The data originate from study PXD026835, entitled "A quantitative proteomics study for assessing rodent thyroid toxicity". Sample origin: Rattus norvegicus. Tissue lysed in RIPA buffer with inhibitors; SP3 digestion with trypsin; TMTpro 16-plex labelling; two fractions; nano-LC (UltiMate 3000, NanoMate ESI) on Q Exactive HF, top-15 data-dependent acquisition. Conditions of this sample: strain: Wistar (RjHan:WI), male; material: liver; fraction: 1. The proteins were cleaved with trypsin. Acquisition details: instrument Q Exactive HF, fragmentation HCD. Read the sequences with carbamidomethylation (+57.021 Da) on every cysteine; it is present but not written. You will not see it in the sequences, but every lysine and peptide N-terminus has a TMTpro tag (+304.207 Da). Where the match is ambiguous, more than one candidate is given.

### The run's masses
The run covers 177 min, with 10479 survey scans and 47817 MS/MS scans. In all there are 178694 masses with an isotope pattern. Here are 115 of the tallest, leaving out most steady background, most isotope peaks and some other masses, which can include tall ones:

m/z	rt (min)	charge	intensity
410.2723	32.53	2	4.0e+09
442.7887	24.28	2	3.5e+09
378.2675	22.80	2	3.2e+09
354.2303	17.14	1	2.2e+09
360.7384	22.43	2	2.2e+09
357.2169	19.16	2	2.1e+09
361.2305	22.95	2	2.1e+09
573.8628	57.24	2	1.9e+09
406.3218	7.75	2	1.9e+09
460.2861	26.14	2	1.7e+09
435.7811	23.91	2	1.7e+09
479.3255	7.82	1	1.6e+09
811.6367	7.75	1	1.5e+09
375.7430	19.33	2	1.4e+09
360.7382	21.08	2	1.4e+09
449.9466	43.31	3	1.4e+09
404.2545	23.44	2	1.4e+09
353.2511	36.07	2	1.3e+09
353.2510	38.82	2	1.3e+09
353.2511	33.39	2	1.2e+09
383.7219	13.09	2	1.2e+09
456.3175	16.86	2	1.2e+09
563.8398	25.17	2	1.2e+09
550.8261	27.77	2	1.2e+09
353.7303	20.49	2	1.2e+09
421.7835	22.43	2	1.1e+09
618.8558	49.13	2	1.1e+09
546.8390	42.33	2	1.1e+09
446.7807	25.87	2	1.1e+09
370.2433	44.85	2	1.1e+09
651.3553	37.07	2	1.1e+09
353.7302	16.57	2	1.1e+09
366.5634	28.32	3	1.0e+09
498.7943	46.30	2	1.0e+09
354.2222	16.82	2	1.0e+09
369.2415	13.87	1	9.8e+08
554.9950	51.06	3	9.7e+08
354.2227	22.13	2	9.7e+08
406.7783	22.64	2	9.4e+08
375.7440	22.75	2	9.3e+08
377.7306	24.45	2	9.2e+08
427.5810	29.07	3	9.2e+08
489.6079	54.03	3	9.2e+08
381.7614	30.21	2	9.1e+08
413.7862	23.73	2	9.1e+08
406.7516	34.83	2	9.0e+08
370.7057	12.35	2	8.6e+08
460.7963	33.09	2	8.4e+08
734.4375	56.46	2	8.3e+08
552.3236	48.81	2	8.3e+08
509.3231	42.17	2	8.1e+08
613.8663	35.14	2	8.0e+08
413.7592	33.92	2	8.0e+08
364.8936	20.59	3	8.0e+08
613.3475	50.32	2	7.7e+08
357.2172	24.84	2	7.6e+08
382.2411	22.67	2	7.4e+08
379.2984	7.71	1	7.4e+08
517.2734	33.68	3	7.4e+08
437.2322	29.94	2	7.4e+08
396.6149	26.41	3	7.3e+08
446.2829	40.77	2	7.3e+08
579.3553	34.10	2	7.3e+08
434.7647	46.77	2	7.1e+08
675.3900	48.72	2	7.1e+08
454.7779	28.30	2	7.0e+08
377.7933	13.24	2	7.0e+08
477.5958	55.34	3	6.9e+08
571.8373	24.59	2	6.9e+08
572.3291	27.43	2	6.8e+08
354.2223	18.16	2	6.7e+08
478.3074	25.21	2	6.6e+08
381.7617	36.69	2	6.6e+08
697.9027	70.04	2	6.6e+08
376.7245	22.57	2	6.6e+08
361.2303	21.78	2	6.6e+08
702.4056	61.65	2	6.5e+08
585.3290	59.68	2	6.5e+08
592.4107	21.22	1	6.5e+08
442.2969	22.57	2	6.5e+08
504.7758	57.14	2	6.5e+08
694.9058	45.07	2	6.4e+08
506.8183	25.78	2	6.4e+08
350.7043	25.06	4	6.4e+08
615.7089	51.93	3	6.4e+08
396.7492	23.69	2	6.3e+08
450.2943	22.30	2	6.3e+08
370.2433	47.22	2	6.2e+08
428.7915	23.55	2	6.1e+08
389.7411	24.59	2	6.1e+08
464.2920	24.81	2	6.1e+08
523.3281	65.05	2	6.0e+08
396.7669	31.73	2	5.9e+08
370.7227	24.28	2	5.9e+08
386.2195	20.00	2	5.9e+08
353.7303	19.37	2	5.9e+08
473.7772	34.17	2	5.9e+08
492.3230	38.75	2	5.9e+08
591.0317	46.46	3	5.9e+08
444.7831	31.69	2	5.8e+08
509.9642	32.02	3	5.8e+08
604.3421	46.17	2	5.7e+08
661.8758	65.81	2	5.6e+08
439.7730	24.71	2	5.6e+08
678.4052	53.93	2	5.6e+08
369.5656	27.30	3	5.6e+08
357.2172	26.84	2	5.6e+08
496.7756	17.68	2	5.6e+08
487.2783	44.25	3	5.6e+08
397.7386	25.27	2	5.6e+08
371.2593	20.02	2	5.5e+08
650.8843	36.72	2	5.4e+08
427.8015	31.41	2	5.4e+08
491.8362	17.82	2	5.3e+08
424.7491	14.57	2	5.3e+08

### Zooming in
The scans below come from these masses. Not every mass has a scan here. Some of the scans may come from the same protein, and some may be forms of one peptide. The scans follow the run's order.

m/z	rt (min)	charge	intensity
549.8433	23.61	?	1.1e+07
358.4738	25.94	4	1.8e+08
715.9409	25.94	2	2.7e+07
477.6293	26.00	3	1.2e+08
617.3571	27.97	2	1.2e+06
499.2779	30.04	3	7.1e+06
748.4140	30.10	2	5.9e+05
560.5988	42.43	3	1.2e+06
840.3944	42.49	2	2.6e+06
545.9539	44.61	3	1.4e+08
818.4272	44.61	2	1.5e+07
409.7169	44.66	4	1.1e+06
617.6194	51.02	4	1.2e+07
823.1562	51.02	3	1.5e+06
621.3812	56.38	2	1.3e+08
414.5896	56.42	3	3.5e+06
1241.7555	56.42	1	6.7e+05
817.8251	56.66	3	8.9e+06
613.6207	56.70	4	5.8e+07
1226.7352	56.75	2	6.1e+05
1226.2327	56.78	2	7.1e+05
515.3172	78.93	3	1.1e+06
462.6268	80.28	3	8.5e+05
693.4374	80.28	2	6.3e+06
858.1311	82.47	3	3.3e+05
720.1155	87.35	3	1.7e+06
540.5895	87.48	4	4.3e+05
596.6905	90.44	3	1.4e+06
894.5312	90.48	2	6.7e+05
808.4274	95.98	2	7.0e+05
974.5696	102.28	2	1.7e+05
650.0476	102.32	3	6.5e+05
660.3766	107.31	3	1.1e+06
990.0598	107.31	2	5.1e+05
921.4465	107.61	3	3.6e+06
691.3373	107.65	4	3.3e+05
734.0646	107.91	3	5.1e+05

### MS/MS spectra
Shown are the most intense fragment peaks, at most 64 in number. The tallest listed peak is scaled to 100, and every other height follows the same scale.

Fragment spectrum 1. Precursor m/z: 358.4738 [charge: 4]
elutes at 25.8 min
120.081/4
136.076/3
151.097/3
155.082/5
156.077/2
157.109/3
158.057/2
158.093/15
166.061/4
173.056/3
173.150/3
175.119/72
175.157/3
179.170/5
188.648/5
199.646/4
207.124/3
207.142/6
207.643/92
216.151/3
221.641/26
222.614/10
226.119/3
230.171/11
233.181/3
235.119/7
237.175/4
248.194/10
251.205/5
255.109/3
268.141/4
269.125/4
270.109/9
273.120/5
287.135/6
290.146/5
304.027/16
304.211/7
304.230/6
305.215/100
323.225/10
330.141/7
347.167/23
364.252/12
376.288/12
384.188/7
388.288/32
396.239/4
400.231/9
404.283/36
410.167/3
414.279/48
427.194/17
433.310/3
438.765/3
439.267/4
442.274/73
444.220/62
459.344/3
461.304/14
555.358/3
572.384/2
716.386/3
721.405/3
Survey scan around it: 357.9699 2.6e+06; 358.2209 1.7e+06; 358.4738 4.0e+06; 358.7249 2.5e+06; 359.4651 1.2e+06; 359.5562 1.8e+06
Shortlist: {"HLKPGDR": 0.99}
Protein: Sorbitol dehydrogenase (Sord, P27867)
Explained peaks: internal-PG 155.082; y1-H2O+ 157.109; y1-NH3+ 158.093; internal-GD 173.056; y1+ 175.119; b1++ 221.641; y4++ 222.614; internal-PGD 270.109; y2-NH3+ 273.120; y2+ 290.146; intact tag 305.215; y3-NH3+ 330.141; y3+ 347.167; a1+ 414.279; y4-NH3+ 427.194; y5++ 438.765; b1+ 442.274; y4+ 444.220; b2+ 555.358

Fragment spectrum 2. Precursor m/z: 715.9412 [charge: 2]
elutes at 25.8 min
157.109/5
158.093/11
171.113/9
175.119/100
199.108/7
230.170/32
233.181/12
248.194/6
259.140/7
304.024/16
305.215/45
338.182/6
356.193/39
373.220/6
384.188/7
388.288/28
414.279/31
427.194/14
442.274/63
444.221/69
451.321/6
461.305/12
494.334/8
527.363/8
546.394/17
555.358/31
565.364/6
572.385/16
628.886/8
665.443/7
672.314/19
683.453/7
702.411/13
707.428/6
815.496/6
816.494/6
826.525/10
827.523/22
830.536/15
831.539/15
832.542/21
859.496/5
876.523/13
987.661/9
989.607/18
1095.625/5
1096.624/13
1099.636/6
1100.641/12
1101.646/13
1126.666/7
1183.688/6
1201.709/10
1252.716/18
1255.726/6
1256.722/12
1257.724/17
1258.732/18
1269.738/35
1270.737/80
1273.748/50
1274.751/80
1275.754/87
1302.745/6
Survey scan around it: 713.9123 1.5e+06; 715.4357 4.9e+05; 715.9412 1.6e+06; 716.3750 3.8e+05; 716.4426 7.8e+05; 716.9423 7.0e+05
The same neutral mass as scan 1, at another charge and at about the same time. Recurring here: that scan's b1+, b2+, y1+ and y4+.
Shortlist: {"HLKPGDR": 0.90}
Protein: Sorbitol dehydrogenase (Sord, P27867)
Explained peaks: y1-H2O+ 157.109; y1-NH3+ 158.093; y1+ 175.119; intact tag 305.215; a1+ 414.279; y4-NH3+ 427.194; b1+ 442.274; y4+ 444.221; a2+ 527.363; b2+ 555.358; b6++ 628.886; internal-KPGD 702.411; precursor-NH3++ 707.428; y5-NH3+ 859.496; y5+ 876.523; b3+ 987.661; y6+ 989.607

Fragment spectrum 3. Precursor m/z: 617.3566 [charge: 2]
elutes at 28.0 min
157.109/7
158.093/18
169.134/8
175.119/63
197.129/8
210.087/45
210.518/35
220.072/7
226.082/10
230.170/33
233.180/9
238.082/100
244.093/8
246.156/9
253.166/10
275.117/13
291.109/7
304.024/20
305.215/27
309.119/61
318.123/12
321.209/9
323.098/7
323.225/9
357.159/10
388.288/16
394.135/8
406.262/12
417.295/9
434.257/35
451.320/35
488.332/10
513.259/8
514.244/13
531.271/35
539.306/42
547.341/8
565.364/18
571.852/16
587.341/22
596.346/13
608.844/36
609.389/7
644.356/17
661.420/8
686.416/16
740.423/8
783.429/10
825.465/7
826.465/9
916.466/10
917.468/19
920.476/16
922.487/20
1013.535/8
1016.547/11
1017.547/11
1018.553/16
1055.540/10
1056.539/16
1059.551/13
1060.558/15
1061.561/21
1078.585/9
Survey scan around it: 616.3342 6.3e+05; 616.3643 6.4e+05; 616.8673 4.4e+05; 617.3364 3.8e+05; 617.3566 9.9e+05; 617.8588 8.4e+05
Shortlist: {"EIRPVCR": 0.90}
Protein: Spliceosome RNA helicase Ddx39b (Ddx39b, Q63413) (or a close relative)
Explained peaks: y1-H2O+ 157.109; y1-NH3+ 158.093; y1+ 175.119; intact tag 305.215; y2-NH3+ 318.123; internal-PVC 357.159; a1+ 406.262; b1+ 434.257; y4-H2O+ 513.259; y4-NH3+ 514.244; y4+ 531.271; b2+ 547.341; precursor-NH3++ 608.844; b3-NH3+ 686.416; y6-NH3+ 783.429

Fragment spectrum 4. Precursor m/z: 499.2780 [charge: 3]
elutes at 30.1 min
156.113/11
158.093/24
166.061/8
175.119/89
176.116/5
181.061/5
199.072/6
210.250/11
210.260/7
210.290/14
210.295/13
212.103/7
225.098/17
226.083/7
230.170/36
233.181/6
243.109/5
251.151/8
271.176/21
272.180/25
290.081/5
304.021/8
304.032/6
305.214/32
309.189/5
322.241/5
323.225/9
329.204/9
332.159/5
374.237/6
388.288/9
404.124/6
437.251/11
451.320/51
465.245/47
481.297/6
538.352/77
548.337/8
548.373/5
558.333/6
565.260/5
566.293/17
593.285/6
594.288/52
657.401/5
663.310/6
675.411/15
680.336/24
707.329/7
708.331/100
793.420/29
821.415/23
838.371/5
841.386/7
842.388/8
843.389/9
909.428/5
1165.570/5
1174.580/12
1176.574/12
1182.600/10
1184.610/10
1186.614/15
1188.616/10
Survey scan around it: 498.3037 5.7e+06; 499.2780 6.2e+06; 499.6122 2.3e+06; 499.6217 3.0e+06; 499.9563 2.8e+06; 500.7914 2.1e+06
Shortlist: {"CENLHSK": 0.99}
Protein: Acyl-coenzyme A synthetase ACSM3, mitochondrial (Acsm3, Q6SKG1)
Explained peaks: internal-HS 225.098; internal-LH 251.151; intact tag 305.214; y3-H2O++ 329.204; a1+ 437.251; y1+ 451.320; b1+ 465.245; y2+ 538.352; a2+ 566.293; b2+ 594.288; y3-H2O+ 657.401; y3+ 675.411; a3+ 680.336; b3+ 708.331; a4+ 793.420; b4+ 821.415

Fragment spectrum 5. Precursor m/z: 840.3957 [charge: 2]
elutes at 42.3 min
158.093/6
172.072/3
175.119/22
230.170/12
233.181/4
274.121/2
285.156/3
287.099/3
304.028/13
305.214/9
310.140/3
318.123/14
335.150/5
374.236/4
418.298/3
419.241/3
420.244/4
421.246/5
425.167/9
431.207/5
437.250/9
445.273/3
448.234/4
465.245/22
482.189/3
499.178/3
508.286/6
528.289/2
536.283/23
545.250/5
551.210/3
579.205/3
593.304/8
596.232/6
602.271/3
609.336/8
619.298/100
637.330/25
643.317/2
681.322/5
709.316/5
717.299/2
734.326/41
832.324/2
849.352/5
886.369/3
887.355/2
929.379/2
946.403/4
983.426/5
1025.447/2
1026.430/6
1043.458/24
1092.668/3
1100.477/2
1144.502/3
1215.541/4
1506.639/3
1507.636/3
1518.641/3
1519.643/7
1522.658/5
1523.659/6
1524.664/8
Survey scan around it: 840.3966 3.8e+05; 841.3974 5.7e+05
Shortlist: {"CATPPDDGNLCR": 0.99}
Protein: Sorbitol dehydrogenase (Sord, P27867)
Explained peaks: y1-NH3+ 158.093; internal-GN 172.072; y1+ 175.119; internal-LC 274.121; internal-GNL 285.156; internal-DGN 287.099; intact tag 305.214; internal-PPD 310.140; y2-NH3+ 318.123; y2+ 335.150; internal-PPDD 425.167; y3-NH3+ 431.207; a1+ 437.250; y3+ 448.234; b1+ 465.245; internal-PPDDG 482.189; internal-PDDGN 499.178; a2+ 508.286; b2+ 536.283; y4-NH3+ 545.250; internal-PPDDGN 596.232; y5-NH3+ 602.271; a3+ 609.336; y5+ 619.298; b3+ 637.330; y6-NH3+ 717.299; y6+ 734.326; y7-NH3+ 832.324; y7+ 849.352; y8-NH3+ 929.379; y8+ 946.403; y9-H2O+ 1025.447; y9-NH3+ 1026.430; y9+ 1043.458; y10+ 1144.502; y11+ 1215.541

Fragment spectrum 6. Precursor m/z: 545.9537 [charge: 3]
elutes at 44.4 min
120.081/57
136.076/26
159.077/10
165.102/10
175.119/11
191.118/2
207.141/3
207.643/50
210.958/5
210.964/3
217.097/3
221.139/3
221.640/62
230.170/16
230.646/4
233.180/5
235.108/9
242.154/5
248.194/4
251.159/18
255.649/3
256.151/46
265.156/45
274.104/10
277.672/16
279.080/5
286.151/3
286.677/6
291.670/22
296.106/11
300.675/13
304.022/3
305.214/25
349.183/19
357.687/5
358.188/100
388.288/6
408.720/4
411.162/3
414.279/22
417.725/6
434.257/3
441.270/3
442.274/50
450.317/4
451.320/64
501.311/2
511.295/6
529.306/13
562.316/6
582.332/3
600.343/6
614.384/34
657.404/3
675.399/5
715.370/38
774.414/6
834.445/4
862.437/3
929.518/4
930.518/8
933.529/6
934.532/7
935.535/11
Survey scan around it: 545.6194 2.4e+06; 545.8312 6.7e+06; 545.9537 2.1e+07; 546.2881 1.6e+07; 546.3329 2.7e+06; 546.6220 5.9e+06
Shortlist: {"HSADFCYK": 0.99}
Protein: Sorbitol dehydrogenase (Sord, P27867)
Explained peaks: imm F 120.081; imm Y 136.076; internal-SA 159.077; b1++ 221.640; b2-H2O++ 256.151; b2++ 265.156; internal-SAD 274.104; b3-H2O++ 291.670; b3++ 300.675; intact tag 305.214; b4-H2O++ 349.183; b4++ 358.188; a1+ 414.279; b1+ 442.274; y1+ 451.320; a2+ 501.311; b2-H2O+ 511.295; b2+ 529.306; b3-H2O+ 582.332; b3+ 600.343; y2+ 614.384; b4+ 715.370; y3+ 774.414; a5+ 834.445; b5+ 862.437

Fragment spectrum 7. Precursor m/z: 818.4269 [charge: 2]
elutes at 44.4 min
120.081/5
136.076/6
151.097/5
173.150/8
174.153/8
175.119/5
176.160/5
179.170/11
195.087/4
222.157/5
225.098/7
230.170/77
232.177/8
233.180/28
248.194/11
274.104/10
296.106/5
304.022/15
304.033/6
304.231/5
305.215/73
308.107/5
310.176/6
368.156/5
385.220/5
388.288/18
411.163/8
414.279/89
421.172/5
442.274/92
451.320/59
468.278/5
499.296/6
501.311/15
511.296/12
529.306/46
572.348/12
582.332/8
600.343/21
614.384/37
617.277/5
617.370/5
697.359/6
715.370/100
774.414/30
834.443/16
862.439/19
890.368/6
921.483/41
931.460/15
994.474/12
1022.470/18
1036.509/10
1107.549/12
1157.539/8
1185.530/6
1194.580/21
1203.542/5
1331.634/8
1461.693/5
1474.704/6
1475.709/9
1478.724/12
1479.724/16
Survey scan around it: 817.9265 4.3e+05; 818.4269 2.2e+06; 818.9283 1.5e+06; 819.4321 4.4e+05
Same neutral mass as scan 6, at another charge and at about the same time. Shared peaks include scan 6's b1+, b2+, b3+, b4+, b5+, y1+, y2+ and y3+.
Shortlist: {"HSADFCYK": 0.99}
Protein: Sorbitol dehydrogenase (Sord, P27867)
Explained peaks: imm F 120.081; imm Y 136.076; internal-SAD 274.104; intact tag 305.215; internal-FC 308.107; a1+ 414.279; internal-SADF 421.172; b1+ 442.274; y1+ 451.320; a2+ 501.311; b2-H2O+ 511.296; b2+ 529.306; a3+ 572.348; b3-H2O+ 582.332; b3+ 600.343; y2+ 614.384; b4-H2O+ 697.359; b4+ 715.370; y3+ 774.414; a5+ 834.443; b5+ 862.439; y4+ 921.483; a6+ 994.474; b6+ 1022.470; y5+ 1036.509; y6+ 1107.549; a7+ 1157.539; b7+ 1185.530; y7+ 1194.580

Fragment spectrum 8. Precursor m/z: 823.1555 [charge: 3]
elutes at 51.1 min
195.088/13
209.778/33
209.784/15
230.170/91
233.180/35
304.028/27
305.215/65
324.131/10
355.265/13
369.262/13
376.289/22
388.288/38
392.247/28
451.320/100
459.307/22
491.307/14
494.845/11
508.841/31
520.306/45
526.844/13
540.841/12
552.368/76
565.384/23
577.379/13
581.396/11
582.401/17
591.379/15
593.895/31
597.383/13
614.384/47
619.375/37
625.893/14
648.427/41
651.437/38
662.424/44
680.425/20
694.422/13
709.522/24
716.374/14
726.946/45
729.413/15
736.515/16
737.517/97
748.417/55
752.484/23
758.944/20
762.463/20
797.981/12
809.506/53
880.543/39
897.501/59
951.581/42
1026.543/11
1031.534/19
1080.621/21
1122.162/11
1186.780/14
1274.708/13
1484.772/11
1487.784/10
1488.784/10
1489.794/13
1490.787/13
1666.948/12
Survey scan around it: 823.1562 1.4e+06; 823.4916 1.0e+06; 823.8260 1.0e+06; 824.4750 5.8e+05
Shortlist: {"KPM(+15.99)VLGHEAAGTVTK": 0.99}
Protein: Sorbitol dehydrogenase (Sord, P27867)
Explained peaks: intact tag 305.215; internal-GHE 324.131; b1++ 369.262; y1+ 451.320; b3++ 491.307; b4++ 540.841; y2+ 552.368; b5++ 597.383; b6++ 625.893; y3+ 651.437; b7++ 694.422; a1+ 709.522; b1+ 737.517; y4+ 752.484; b8++ 758.944; y5+ 809.506; y6+ 880.543; y7+ 951.581; y8+ 1080.621; b6-CH4SO+ 1186.780; y10+ 1274.708; y14-CH4SO+ 1666.948

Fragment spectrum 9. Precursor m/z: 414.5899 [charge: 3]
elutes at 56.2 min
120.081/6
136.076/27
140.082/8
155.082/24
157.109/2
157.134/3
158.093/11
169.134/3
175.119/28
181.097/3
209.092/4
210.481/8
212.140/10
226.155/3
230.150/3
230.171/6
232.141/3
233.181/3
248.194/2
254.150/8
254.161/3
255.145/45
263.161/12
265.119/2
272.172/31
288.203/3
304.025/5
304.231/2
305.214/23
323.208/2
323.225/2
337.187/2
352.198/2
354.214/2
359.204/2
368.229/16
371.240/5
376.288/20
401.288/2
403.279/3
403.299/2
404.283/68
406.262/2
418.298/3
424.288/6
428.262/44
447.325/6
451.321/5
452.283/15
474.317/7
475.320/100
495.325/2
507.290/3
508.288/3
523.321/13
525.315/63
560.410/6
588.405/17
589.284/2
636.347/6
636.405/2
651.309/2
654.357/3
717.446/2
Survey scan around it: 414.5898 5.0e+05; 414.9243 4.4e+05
Shortlist: {"VAIEPGVPR": 0.99}
Protein: Sorbitol dehydrogenase (Sord, P27867)
Explained peaks: internal-PG 155.082; y1-H2O+ 157.109; y1-NH3+ 158.093; y1+ 175.119; internal-PGV 254.150; y2-H2O+ 254.161; y2-NH3+ 255.145; y5++ 263.161; y2+ 272.172; intact tag 305.214; y3-NH3+ 354.214; y3+ 371.240; a1+ 376.288; b1+ 404.283; y4+ 428.262; a2+ 447.325; b2+ 475.320; y5-NH3+ 508.288; y5+ 525.315; a3+ 560.410; b3+ 588.405; y6-H2O+ 636.347; y6+ 654.357; b4+ 717.446

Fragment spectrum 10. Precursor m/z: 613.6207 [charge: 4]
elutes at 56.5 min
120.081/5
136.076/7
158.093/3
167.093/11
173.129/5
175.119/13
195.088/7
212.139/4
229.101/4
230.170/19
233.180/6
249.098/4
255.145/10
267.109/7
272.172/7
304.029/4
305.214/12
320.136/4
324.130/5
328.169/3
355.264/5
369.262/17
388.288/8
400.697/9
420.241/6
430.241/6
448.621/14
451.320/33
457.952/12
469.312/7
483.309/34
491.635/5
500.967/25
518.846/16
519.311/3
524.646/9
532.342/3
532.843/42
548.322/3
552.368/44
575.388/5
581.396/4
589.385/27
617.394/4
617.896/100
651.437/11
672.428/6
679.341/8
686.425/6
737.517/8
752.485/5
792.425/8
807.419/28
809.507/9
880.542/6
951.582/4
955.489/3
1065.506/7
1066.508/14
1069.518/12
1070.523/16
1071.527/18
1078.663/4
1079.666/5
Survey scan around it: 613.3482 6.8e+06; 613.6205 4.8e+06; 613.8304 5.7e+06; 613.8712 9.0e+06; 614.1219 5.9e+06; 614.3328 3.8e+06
Against scan 8, the neutral mass is about 15.99 Da lighter. Recurring here: that scan's b1++, y1+, y2+, y3+, y4+, y5+, y6+ and y7+. Moved by the same mass, divided by the ion's charge: scan 8's b3++ to 483.309, b4++ to 532.843, b5++ to 589.385, b6++ to 617.896, b7++ to 686.425.
Shortlist: {"KPMVLGHEAAGTVTK": 0.99}
Protein: Sorbitol dehydrogenase (Sord, P27867)
Explained peaks: internal-GH-CO 167.093; internal-GH 195.088; internal-PM 229.101; internal-HE-H2O 249.098; internal-HE 267.109; intact tag 305.214; internal-GHE 324.130; internal-PMV 328.169; b1++ 369.262; y1+ 451.320; b7+++ 457.952; b3++ 483.309; b8+++ 500.967; b9+++ 524.646; b4++ 532.843; b10+++ 548.322; y2+ 552.368; b5++ 589.385; b6++ 617.896; y3+ 651.437; b7++ 686.425; b1+ 737.517; y4+ 752.485; y5+ 809.507; y6+ 880.542; y7+ 951.582

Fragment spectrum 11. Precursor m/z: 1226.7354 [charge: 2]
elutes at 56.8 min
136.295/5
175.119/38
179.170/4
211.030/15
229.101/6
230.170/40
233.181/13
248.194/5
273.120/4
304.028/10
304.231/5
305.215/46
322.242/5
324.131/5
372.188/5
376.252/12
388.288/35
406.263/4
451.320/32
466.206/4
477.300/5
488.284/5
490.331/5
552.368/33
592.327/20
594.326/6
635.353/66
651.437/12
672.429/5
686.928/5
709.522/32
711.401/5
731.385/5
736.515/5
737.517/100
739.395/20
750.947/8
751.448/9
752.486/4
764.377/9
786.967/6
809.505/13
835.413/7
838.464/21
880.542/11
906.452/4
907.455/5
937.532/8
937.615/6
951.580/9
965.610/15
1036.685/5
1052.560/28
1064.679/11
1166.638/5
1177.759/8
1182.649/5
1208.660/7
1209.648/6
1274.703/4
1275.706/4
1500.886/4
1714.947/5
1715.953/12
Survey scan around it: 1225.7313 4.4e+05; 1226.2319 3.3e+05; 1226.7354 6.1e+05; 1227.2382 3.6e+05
Shortlist: {"KPMVLGHEAAGTVTK with an M+1 precursor": 0.99}
Protein: Sorbitol dehydrogenase (Sord, P27867)
Explained peaks: intact tag 305.215; internal-GHE 324.131; y1+ 451.320; y2+ 552.368; y3+ 651.437; a1+ 709.522; b1+ 737.517; b8++ 750.947; b8++ iso1 751.448; y4+ 752.486; y5+ 809.505; y6+ 880.542; a3+ 937.615; y7+ 951.580; b3+ 965.610; a4+ 1036.685; b4+ 1064.679; b5+ 1177.759; y10+ 1274.703; y10+ iso1 1275.706; b8+ 1500.886; y14+ 1714.947; y14+ iso1 1715.953

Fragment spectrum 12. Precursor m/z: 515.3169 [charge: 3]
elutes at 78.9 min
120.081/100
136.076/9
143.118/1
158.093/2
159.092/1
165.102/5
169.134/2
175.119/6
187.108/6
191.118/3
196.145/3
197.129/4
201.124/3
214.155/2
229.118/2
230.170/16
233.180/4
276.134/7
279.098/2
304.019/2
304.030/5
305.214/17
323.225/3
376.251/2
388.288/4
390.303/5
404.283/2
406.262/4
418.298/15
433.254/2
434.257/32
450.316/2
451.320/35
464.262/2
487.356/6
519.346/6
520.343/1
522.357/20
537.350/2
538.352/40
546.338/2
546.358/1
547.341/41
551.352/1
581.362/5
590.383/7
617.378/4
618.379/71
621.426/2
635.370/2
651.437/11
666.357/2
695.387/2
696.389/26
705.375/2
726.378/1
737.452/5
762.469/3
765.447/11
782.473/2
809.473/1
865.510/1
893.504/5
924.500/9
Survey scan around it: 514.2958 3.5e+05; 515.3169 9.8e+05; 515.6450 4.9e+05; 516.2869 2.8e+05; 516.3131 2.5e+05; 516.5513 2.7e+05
Shortlist: {"ELAFQISK": 0.50, "ELAFQLSK": 0.50}
Protein: Spliceosome RNA helicase Ddx39b (Ddx39b, Q63413) (or a close relative)
Explained peaks (best match): imm F 120.081; internal-IS 201.124; internal-FQ 276.134; intact tag 305.214; a1+ 406.262; b1+ 434.257; y1+ 451.320; a2+ 519.346; y2-H2O+ 520.343; y2+ 538.352; b2+ 547.341; a3+ 590.383; b3+ 618.379; y3+ 651.437; a4+ 737.452; y4-NH3+ 762.469; b4+ 765.447; a5+ 865.510; b5+ 893.504

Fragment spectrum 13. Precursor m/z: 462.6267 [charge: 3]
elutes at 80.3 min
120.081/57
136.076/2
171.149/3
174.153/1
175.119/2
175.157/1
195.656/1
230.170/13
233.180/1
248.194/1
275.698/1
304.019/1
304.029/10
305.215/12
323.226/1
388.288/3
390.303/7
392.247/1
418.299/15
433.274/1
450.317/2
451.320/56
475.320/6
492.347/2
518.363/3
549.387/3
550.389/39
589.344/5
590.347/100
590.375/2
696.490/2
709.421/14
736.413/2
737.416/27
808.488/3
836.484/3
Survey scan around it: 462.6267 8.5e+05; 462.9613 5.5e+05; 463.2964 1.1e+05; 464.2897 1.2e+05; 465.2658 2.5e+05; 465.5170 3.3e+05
Shortlist: {"IGDFVVK": 0.99}
Protein: Sorbitol dehydrogenase (Sord, P27867)
Explained peaks: imm F 120.081; y2++ 275.698; intact tag 305.215; a1+ 390.303; b1+ 418.299; y1+ 451.320; b2+ 475.320; y2+ 550.389; b3+ 590.347; a4+ 709.421; b4+ 737.416; a5+ 808.488; b5+ 836.484

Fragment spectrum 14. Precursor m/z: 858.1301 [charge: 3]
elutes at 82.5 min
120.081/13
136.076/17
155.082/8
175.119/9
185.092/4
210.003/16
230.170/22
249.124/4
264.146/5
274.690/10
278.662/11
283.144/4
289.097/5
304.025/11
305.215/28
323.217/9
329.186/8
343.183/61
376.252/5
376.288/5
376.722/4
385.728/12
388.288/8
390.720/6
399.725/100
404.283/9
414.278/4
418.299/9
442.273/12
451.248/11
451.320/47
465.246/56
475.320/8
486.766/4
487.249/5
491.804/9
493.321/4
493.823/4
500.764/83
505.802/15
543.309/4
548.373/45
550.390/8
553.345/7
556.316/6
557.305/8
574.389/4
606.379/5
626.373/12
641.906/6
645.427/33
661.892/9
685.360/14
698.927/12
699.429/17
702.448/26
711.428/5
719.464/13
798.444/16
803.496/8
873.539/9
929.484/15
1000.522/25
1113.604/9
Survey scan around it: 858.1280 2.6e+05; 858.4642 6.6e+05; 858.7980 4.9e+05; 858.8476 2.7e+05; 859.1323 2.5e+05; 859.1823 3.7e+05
Shortlist: {"HNELMAIYFTSGTTGPPK": 0.99}
Protein: Acyl-coenzyme A synthetase ACSM3, mitochondrial (Acsm3, Q6SKG1)
Explained peaks: imm F 120.081; imm Y 136.076; internal-GP 155.082; internal-FT 249.124; y2++ 274.690; b2++ 278.662; intact tag 305.215; y3++ 323.217; b3++ 343.183; b4-H2O++ 390.720; b4++ 399.725; a1+ 414.278; b1+ 442.273; y1+ 451.320; b5++ 465.246; b6++ 500.764; y2+ 548.373; b2+ 556.316; b7++ 557.305; y3+ 645.427; b3+ 685.360; y4+ 702.448; b4+ 798.444; y5+ 803.496; b5+ 929.484; b6+ 1000.522; b7+ 1113.604

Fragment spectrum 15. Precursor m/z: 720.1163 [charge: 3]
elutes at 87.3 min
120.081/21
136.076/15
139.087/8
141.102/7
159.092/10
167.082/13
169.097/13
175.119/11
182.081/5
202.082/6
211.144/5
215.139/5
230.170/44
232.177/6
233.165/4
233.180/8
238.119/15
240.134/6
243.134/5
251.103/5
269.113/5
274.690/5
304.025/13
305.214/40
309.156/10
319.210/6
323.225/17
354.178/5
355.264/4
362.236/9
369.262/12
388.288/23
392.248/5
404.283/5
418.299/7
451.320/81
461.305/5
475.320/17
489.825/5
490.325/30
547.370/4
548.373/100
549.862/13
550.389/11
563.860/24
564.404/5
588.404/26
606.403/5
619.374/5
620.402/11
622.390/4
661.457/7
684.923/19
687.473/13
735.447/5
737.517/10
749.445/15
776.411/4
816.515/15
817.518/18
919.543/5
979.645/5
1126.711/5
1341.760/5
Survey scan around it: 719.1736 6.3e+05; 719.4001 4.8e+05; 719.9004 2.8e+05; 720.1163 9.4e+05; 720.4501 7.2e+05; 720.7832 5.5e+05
Shortlist: {"KIEFIEELPK": 0.99}
Protein: Acyl-coenzyme A synthetase ACSM3, mitochondrial (Acsm3, Q6SKG1)
Explained peaks: imm F 120.081; internal-LP 211.144; internal-IE-CO 215.139; internal-IE 243.134; y2++ 274.690; intact tag 305.214; b1++ 369.262; y1+ 451.320; b3++ 490.325; y2+ 548.373; b4++ 563.860; b5++ 620.402; y3+ 661.457; b6++ 684.923; b1+ 737.517; b7++ 749.445; y5+ 919.543; b3+ 979.645; b4+ 1126.711

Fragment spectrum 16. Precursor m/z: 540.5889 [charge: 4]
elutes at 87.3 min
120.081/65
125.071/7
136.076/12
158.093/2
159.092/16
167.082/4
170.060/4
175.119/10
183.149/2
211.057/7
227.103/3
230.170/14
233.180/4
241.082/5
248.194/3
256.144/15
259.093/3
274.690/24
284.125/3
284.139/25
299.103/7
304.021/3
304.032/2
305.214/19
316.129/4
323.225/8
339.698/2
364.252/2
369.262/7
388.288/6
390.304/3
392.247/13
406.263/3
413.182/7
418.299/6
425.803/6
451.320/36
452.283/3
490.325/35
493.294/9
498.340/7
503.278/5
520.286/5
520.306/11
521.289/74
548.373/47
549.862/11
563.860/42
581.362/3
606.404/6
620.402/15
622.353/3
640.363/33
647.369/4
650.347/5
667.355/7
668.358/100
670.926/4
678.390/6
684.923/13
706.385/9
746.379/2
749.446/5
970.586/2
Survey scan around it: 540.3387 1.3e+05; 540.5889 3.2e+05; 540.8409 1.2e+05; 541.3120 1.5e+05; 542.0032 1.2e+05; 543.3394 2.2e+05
Shortlist: {"KIEFIEELPK with an M+1 precursor": 0.99}
Protein: Acyl-coenzyme A synthetase ACSM3, mitochondrial (Acsm3, Q6SKG1)
Explained peaks: imm F 120.081; y2++ 274.690; intact tag 305.214; b1++ 369.262; b2++ 425.803; y1+ 451.320; b3++ 490.325; y2+ 548.373; b4++ 563.860; b5++ 620.402; b6++ 684.923; b7++ 749.446

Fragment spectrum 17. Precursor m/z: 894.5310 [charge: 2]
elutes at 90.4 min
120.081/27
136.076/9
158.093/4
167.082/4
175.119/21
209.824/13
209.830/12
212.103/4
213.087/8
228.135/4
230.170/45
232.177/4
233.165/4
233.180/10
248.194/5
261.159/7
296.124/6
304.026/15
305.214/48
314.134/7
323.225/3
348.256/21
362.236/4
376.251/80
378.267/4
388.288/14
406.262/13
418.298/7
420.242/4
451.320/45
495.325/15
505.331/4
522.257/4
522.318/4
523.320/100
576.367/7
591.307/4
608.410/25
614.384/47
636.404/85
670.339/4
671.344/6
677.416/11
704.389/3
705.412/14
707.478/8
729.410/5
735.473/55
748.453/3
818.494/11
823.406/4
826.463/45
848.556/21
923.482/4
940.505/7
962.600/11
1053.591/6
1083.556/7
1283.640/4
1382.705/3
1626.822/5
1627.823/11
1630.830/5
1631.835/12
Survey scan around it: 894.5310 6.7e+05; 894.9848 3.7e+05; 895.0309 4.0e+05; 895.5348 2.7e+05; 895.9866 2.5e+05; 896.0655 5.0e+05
Shortlist: {"AFIVLNPDYK": 0.99}
Protein: Acyl-coenzyme A synthetase ACSM3, mitochondrial (Acsm3, Q6SKG1)
Explained peaks: imm F 120.081; imm Y 136.076; internal-NP 212.103; internal-PD 213.087; internal-LN 228.135; internal-FI-CO 233.165; internal-FI 261.159; intact tag 305.214; a1+ 348.256; b1+ 376.251; y1+ 451.320; a2+ 495.325; b2+ 523.320; a3+ 608.410; y2+ 614.384; b3+ 636.404; a4+ 707.478; y3+ 729.410; b4+ 735.473; y4+ 826.463; b5+ 848.556; y5-NH3+ 923.482; y5+ 940.505; b6+ 962.600; y6+ 1053.591
Probable co-eluting peptide: TVAEIFGNSNYLR [z=2] - y1+ 175.119; b2+ 505.331; b3+ 576.367; b4+ 705.412; b5+ 818.494; y7+ 823.406; y9+ 1083.556; y11+ 1283.640; y12+ 1382.705

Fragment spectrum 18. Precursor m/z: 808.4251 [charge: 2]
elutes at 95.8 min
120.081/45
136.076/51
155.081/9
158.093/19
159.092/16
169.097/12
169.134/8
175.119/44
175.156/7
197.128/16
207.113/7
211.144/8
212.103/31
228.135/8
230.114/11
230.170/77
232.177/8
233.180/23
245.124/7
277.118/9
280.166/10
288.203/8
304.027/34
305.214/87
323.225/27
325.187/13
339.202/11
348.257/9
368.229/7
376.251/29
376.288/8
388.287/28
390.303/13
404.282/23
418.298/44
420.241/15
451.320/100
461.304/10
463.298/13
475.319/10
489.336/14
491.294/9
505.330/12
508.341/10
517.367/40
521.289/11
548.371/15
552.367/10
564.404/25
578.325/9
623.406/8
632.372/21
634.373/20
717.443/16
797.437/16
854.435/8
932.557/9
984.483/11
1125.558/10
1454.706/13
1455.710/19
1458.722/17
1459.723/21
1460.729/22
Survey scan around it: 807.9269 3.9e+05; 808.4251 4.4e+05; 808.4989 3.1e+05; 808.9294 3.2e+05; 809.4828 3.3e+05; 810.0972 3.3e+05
Shortlist: {"WSFEELGSLSR with an M+1 precursor": 0.70}
Protein: Acyl-coenzyme A synthetase ACSM3, mitochondrial (Acsm3, Q6SKG1), if the peptide is right
Explained peaks: imm F 120.081; y1-NH3+ 158.093; imm W 159.092; y1+ 175.119; y2-NH3+ 245.124; intact tag 305.214; a1+ 463.298; b1+ 491.294; b2+ 578.325; y6+ 632.372; b4+ 854.435

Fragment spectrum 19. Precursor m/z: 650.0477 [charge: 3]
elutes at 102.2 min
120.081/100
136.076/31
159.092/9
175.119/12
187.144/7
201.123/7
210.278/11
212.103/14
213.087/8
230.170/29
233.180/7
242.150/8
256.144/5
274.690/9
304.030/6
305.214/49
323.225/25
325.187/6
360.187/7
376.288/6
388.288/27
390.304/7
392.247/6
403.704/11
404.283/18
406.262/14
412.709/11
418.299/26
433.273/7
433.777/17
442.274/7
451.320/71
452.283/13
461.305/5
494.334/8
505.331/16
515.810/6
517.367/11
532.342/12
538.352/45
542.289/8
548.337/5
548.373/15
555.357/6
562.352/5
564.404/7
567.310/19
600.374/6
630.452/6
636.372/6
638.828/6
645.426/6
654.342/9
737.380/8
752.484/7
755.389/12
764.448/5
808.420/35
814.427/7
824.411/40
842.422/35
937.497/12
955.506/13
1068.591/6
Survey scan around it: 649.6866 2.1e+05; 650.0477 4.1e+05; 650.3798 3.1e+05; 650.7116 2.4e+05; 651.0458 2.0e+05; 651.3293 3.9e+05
Shortlist: {"FDSTSILQTLSK": 0.99}
Protein: Acyl-coenzyme A synthetase ACSM3, mitochondrial (Acsm3, Q6SKG1)
Explained peaks: imm F 120.081; intact tag 305.214; y1+ 451.320; b1+ 452.283; y2+ 538.352; b2+ 567.310; b3+ 654.342; b4-H2O+ 737.380; y4+ 752.484; b4+ 755.389; a5+ 814.427; b5-H2O+ 824.411; b5+ 842.422; b6-H2O+ 937.497; b6+ 955.506; b7+ 1068.591

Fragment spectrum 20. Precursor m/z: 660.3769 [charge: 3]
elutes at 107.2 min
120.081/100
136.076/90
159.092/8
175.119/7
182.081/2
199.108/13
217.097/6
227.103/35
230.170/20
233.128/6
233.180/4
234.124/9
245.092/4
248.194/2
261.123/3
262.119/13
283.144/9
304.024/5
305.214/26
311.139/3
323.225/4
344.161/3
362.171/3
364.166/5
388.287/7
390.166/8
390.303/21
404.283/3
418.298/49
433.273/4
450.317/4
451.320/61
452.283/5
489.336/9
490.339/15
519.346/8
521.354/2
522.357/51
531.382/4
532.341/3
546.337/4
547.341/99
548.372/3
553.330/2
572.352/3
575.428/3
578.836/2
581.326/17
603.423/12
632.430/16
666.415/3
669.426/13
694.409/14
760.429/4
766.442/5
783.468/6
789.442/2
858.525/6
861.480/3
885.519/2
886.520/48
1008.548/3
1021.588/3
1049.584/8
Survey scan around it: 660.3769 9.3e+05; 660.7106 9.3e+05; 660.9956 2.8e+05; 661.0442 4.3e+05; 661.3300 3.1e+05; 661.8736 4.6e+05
Shortlist: {"IEIPEYFNFAK": 0.99}
Protein: Acyl-coenzyme A synthetase ACSM3, mitochondrial (Acsm3, Q6SKG1)
Explained peaks: imm F 120.081; imm Y 136.076; internal-PE-CO 199.108; internal-PE 227.103; internal-FN-CO 234.124; internal-FN 262.119; internal-YF-CO 283.144; intact tag 305.214; internal-YF 311.139; internal-PEY 390.166; a1+ 390.303; b1+ 418.298; y1+ 451.320; a2+ 519.346; y2+ 522.357; b2+ 547.341; a3+ 632.430; y3+ 669.426; y4-NH3+ 766.442; y4+ 783.468; a5+ 858.525; b5+ 886.520; a6+ 1021.588; b6+ 1049.584

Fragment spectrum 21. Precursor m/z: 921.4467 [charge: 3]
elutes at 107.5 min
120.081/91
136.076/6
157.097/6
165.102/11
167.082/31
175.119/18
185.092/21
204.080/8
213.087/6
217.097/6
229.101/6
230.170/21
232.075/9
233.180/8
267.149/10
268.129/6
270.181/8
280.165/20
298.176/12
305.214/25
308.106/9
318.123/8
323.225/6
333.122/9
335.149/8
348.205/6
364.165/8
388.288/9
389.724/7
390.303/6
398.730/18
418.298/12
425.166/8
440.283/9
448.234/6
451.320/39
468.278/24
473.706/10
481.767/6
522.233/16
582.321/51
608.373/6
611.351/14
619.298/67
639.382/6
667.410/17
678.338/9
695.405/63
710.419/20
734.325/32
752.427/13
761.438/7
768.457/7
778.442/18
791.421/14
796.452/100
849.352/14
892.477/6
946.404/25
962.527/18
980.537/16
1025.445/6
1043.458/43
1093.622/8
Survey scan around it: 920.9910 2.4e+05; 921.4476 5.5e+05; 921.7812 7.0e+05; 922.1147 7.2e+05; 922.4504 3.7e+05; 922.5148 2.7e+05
Against scan 5, this peptide measures about 1082.54 Da heavier. The peaks in common include that scan's y1+, y2+, y3+, y5+, y6+, y7+, y8+ and y9+.
Shortlist: {"YNLTPSIFFCATPPDDGNLCR": 0.99}
Protein: Sorbitol dehydrogenase (Sord, P27867)
Explained peaks: imm F 120.081; imm Y 136.076; internal-PS-CO 157.097; internal-PS-H2O 167.082; y1+ 175.119; internal-PS 185.092; internal-CA-CO 204.080; internal-PD 213.087; internal-CA 232.075; internal-PSI-H2O 280.165; internal-PSI 298.176; intact tag 305.214; internal-FC 308.106; y2-NH3+ 318.123; internal-CAT 333.122; y2+ 335.149; internal-PPDD 425.166; a1+ 440.283; y3+ 448.234; b1+ 468.278; y8++ 473.706; y9++ 522.233; b2+ 582.321; y5+ 619.298; a3+ 667.410; b3+ 695.405; y6+ 734.325; a4+ 768.457; b4-H2O+ 778.442; b4+ 796.452; y7+ 849.352; y8+ 946.404; b6-H2O+ 962.527; b6+ 980.537; y9-H2O+ 1025.445; y9+ 1043.458; b7+ 1093.622

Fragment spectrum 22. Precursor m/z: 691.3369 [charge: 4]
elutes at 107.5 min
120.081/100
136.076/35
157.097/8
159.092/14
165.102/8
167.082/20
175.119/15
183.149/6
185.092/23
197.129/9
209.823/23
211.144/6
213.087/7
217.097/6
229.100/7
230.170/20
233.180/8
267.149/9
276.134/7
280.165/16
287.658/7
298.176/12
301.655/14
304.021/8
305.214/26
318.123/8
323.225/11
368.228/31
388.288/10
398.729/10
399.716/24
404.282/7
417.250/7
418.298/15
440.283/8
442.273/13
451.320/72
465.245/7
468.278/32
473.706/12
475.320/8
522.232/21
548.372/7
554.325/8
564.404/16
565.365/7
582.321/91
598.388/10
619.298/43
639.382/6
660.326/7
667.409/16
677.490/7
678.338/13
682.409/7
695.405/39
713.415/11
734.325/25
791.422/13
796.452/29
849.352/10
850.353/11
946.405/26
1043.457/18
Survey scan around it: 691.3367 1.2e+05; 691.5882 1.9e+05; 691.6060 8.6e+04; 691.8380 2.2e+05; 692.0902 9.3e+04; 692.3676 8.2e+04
Same neutral mass as scan 21, at another charge and at about the same time. The peaks in common include scan 21's y1+, y5+, y6+, y7+, y8+, y8++, y9+ and y9++.
Shortlist: {"YNLTPSIFFCATPPDDGNLCR": 0.99}
Protein: Sorbitol dehydrogenase (Sord, P27867)
Explained peaks: imm F 120.081; imm Y 136.076; internal-PS-CO 157.097; internal-PS-H2O 167.082; y1+ 175.119; internal-PS 185.092; internal-PD 213.087; internal-PSI-H2O 280.165; internal-PSI 298.176; intact tag 305.214; y2-NH3+ 318.123; a1+ 440.283; b1+ 468.278; y8++ 473.706; y9++ 522.232; a2+ 554.325; b2+ 582.321; y5+ 619.298; a3+ 667.409; b3+ 695.405; y6+ 734.325; b4+ 796.452; y7+ 849.352; y7+ iso1 850.353; y8+ 946.405; y9+ 1043.457

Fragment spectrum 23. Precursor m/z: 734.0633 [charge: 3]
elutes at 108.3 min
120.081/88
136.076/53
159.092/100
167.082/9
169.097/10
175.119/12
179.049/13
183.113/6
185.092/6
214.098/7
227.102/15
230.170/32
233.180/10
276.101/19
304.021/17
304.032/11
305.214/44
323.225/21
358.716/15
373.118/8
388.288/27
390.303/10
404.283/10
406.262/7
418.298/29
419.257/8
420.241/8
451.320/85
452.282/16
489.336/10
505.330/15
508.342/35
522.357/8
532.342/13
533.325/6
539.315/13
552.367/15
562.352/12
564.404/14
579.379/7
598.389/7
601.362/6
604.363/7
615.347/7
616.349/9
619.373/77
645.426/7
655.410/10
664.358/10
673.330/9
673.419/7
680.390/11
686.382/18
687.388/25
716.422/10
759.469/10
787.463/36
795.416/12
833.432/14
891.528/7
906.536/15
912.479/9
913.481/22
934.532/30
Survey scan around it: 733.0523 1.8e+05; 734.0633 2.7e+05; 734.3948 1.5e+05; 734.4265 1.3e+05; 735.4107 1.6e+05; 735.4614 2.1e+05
Shortlist: {"LSNPAFWWVDGN(+0.98)GK": 0.98}
Protein: Acyl-coenzyme A synthetase ACSM3, mitochondrial (Acsm3, Q6SKG1)
Explained peaks: imm F 120.081; imm W 159.092; internal-PA 169.097; intact tag 305.214; a1+ 390.303; b1+ 418.298; y1+ 451.320; b2+ 505.330; y2+ 508.342; b3-H2O+ 601.362; b3+ 619.373; y4+ 680.390; b4+ 716.422; a5+ 759.469; b5+ 787.463; y5+ 795.416; a6+ 906.536; b6+ 934.532

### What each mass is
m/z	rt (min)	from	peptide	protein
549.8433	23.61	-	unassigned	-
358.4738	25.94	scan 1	HLKPGDR	Sord
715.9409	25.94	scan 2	HLKPGDR	Sord
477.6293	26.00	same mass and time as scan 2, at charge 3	HLKPGDR	Sord
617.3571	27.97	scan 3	EIRPVCR	Ddx39b (or a close relative)
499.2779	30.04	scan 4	CENLHSK	Acsm3
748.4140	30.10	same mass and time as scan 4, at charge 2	CENLHSK	Acsm3
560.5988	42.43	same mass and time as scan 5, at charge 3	CATPPDDGNLCR	Sord
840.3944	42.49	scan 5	CATPPDDGNLCR	Sord
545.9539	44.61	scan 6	HSADFCYK	Sord
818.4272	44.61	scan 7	HSADFCYK	Sord
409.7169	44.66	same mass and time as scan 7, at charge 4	HSADFCYK	Sord
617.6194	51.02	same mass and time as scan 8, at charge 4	KPM(+15.99)VLGHEAAGTVTK	Sord
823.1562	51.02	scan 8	KPM(+15.99)VLGHEAAGTVTK	Sord
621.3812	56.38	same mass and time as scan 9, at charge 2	VAIEPGVPR	Sord
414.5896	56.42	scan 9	VAIEPGVPR	Sord
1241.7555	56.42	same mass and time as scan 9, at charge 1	VAIEPGVPR	Sord
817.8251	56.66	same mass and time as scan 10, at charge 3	KPMVLGHEAAGTVTK	Sord
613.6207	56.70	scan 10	KPMVLGHEAAGTVTK	Sord
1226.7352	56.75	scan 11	KPMVLGHEAAGTVTK with an M+1 precursor	Sord
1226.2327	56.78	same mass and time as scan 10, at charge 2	KPMVLGHEAAGTVTK	Sord
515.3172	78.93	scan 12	ELAFQISK (I or L uncertain)	Ddx39b (or a close relative)
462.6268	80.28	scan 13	IGDFVVK	Sord
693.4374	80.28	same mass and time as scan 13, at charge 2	IGDFVVK	Sord
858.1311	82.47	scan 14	HNELMAIYFTSGTTGPPK	Acsm3
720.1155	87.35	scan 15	KIEFIEELPK	Acsm3
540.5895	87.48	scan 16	KIEFIEELPK with an M+1 precursor	Acsm3
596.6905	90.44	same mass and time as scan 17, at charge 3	AFIVLNPDYK	Acsm3
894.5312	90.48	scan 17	AFIVLNPDYK	Acsm3
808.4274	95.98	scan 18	WSFEELGSLSR with an M+1 precursor (uncertain)	Acsm3, if the peptide is right
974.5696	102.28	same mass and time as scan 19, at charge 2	FDSTSILQTLSK	Acsm3
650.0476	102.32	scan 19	FDSTSILQTLSK	Acsm3
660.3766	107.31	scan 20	IEIPEYFNFAK	Acsm3
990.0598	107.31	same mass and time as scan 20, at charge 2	IEIPEYFNFAK	Acsm3
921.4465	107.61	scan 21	YNLTPSIFFCATPPDDGNLCR	Sord
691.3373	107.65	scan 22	YNLTPSIFFCATPPDDGNLCR	Sord
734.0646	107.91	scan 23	LSNPAFWWVDGN(+0.98)GK	Acsm3

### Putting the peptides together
- Scans 1, 2, 5, 6, 7, 8, 9, 10, 11, 13, 21 and 22: 7 peptides of Sorbitol dehydrogenase (Sord, P27867). These scans cover residues 57-78, 85-100, 111-131 and 135-142 of its 357 residues.
- Scans 3 and 12: 2 peptides of Spliceosome RNA helicase Ddx39b (Ddx39b, Q63413). These scans cover residues 124-131 and 234-240 of its 428 residues. Each could also come from a close relative.
- Scans 4, 14, 15, 16, 17, 19, 20 and 23: 7 peptides of Acyl-coenzyme A synthetase ACSM3, mitochondrial (Acsm3, Q6SKG1). These scans cover residues 46-56, 72-85, 182-188, 220-237, 300-311, 516-525 and 552-561 of its 580 residues. Scan 18 may belong here too.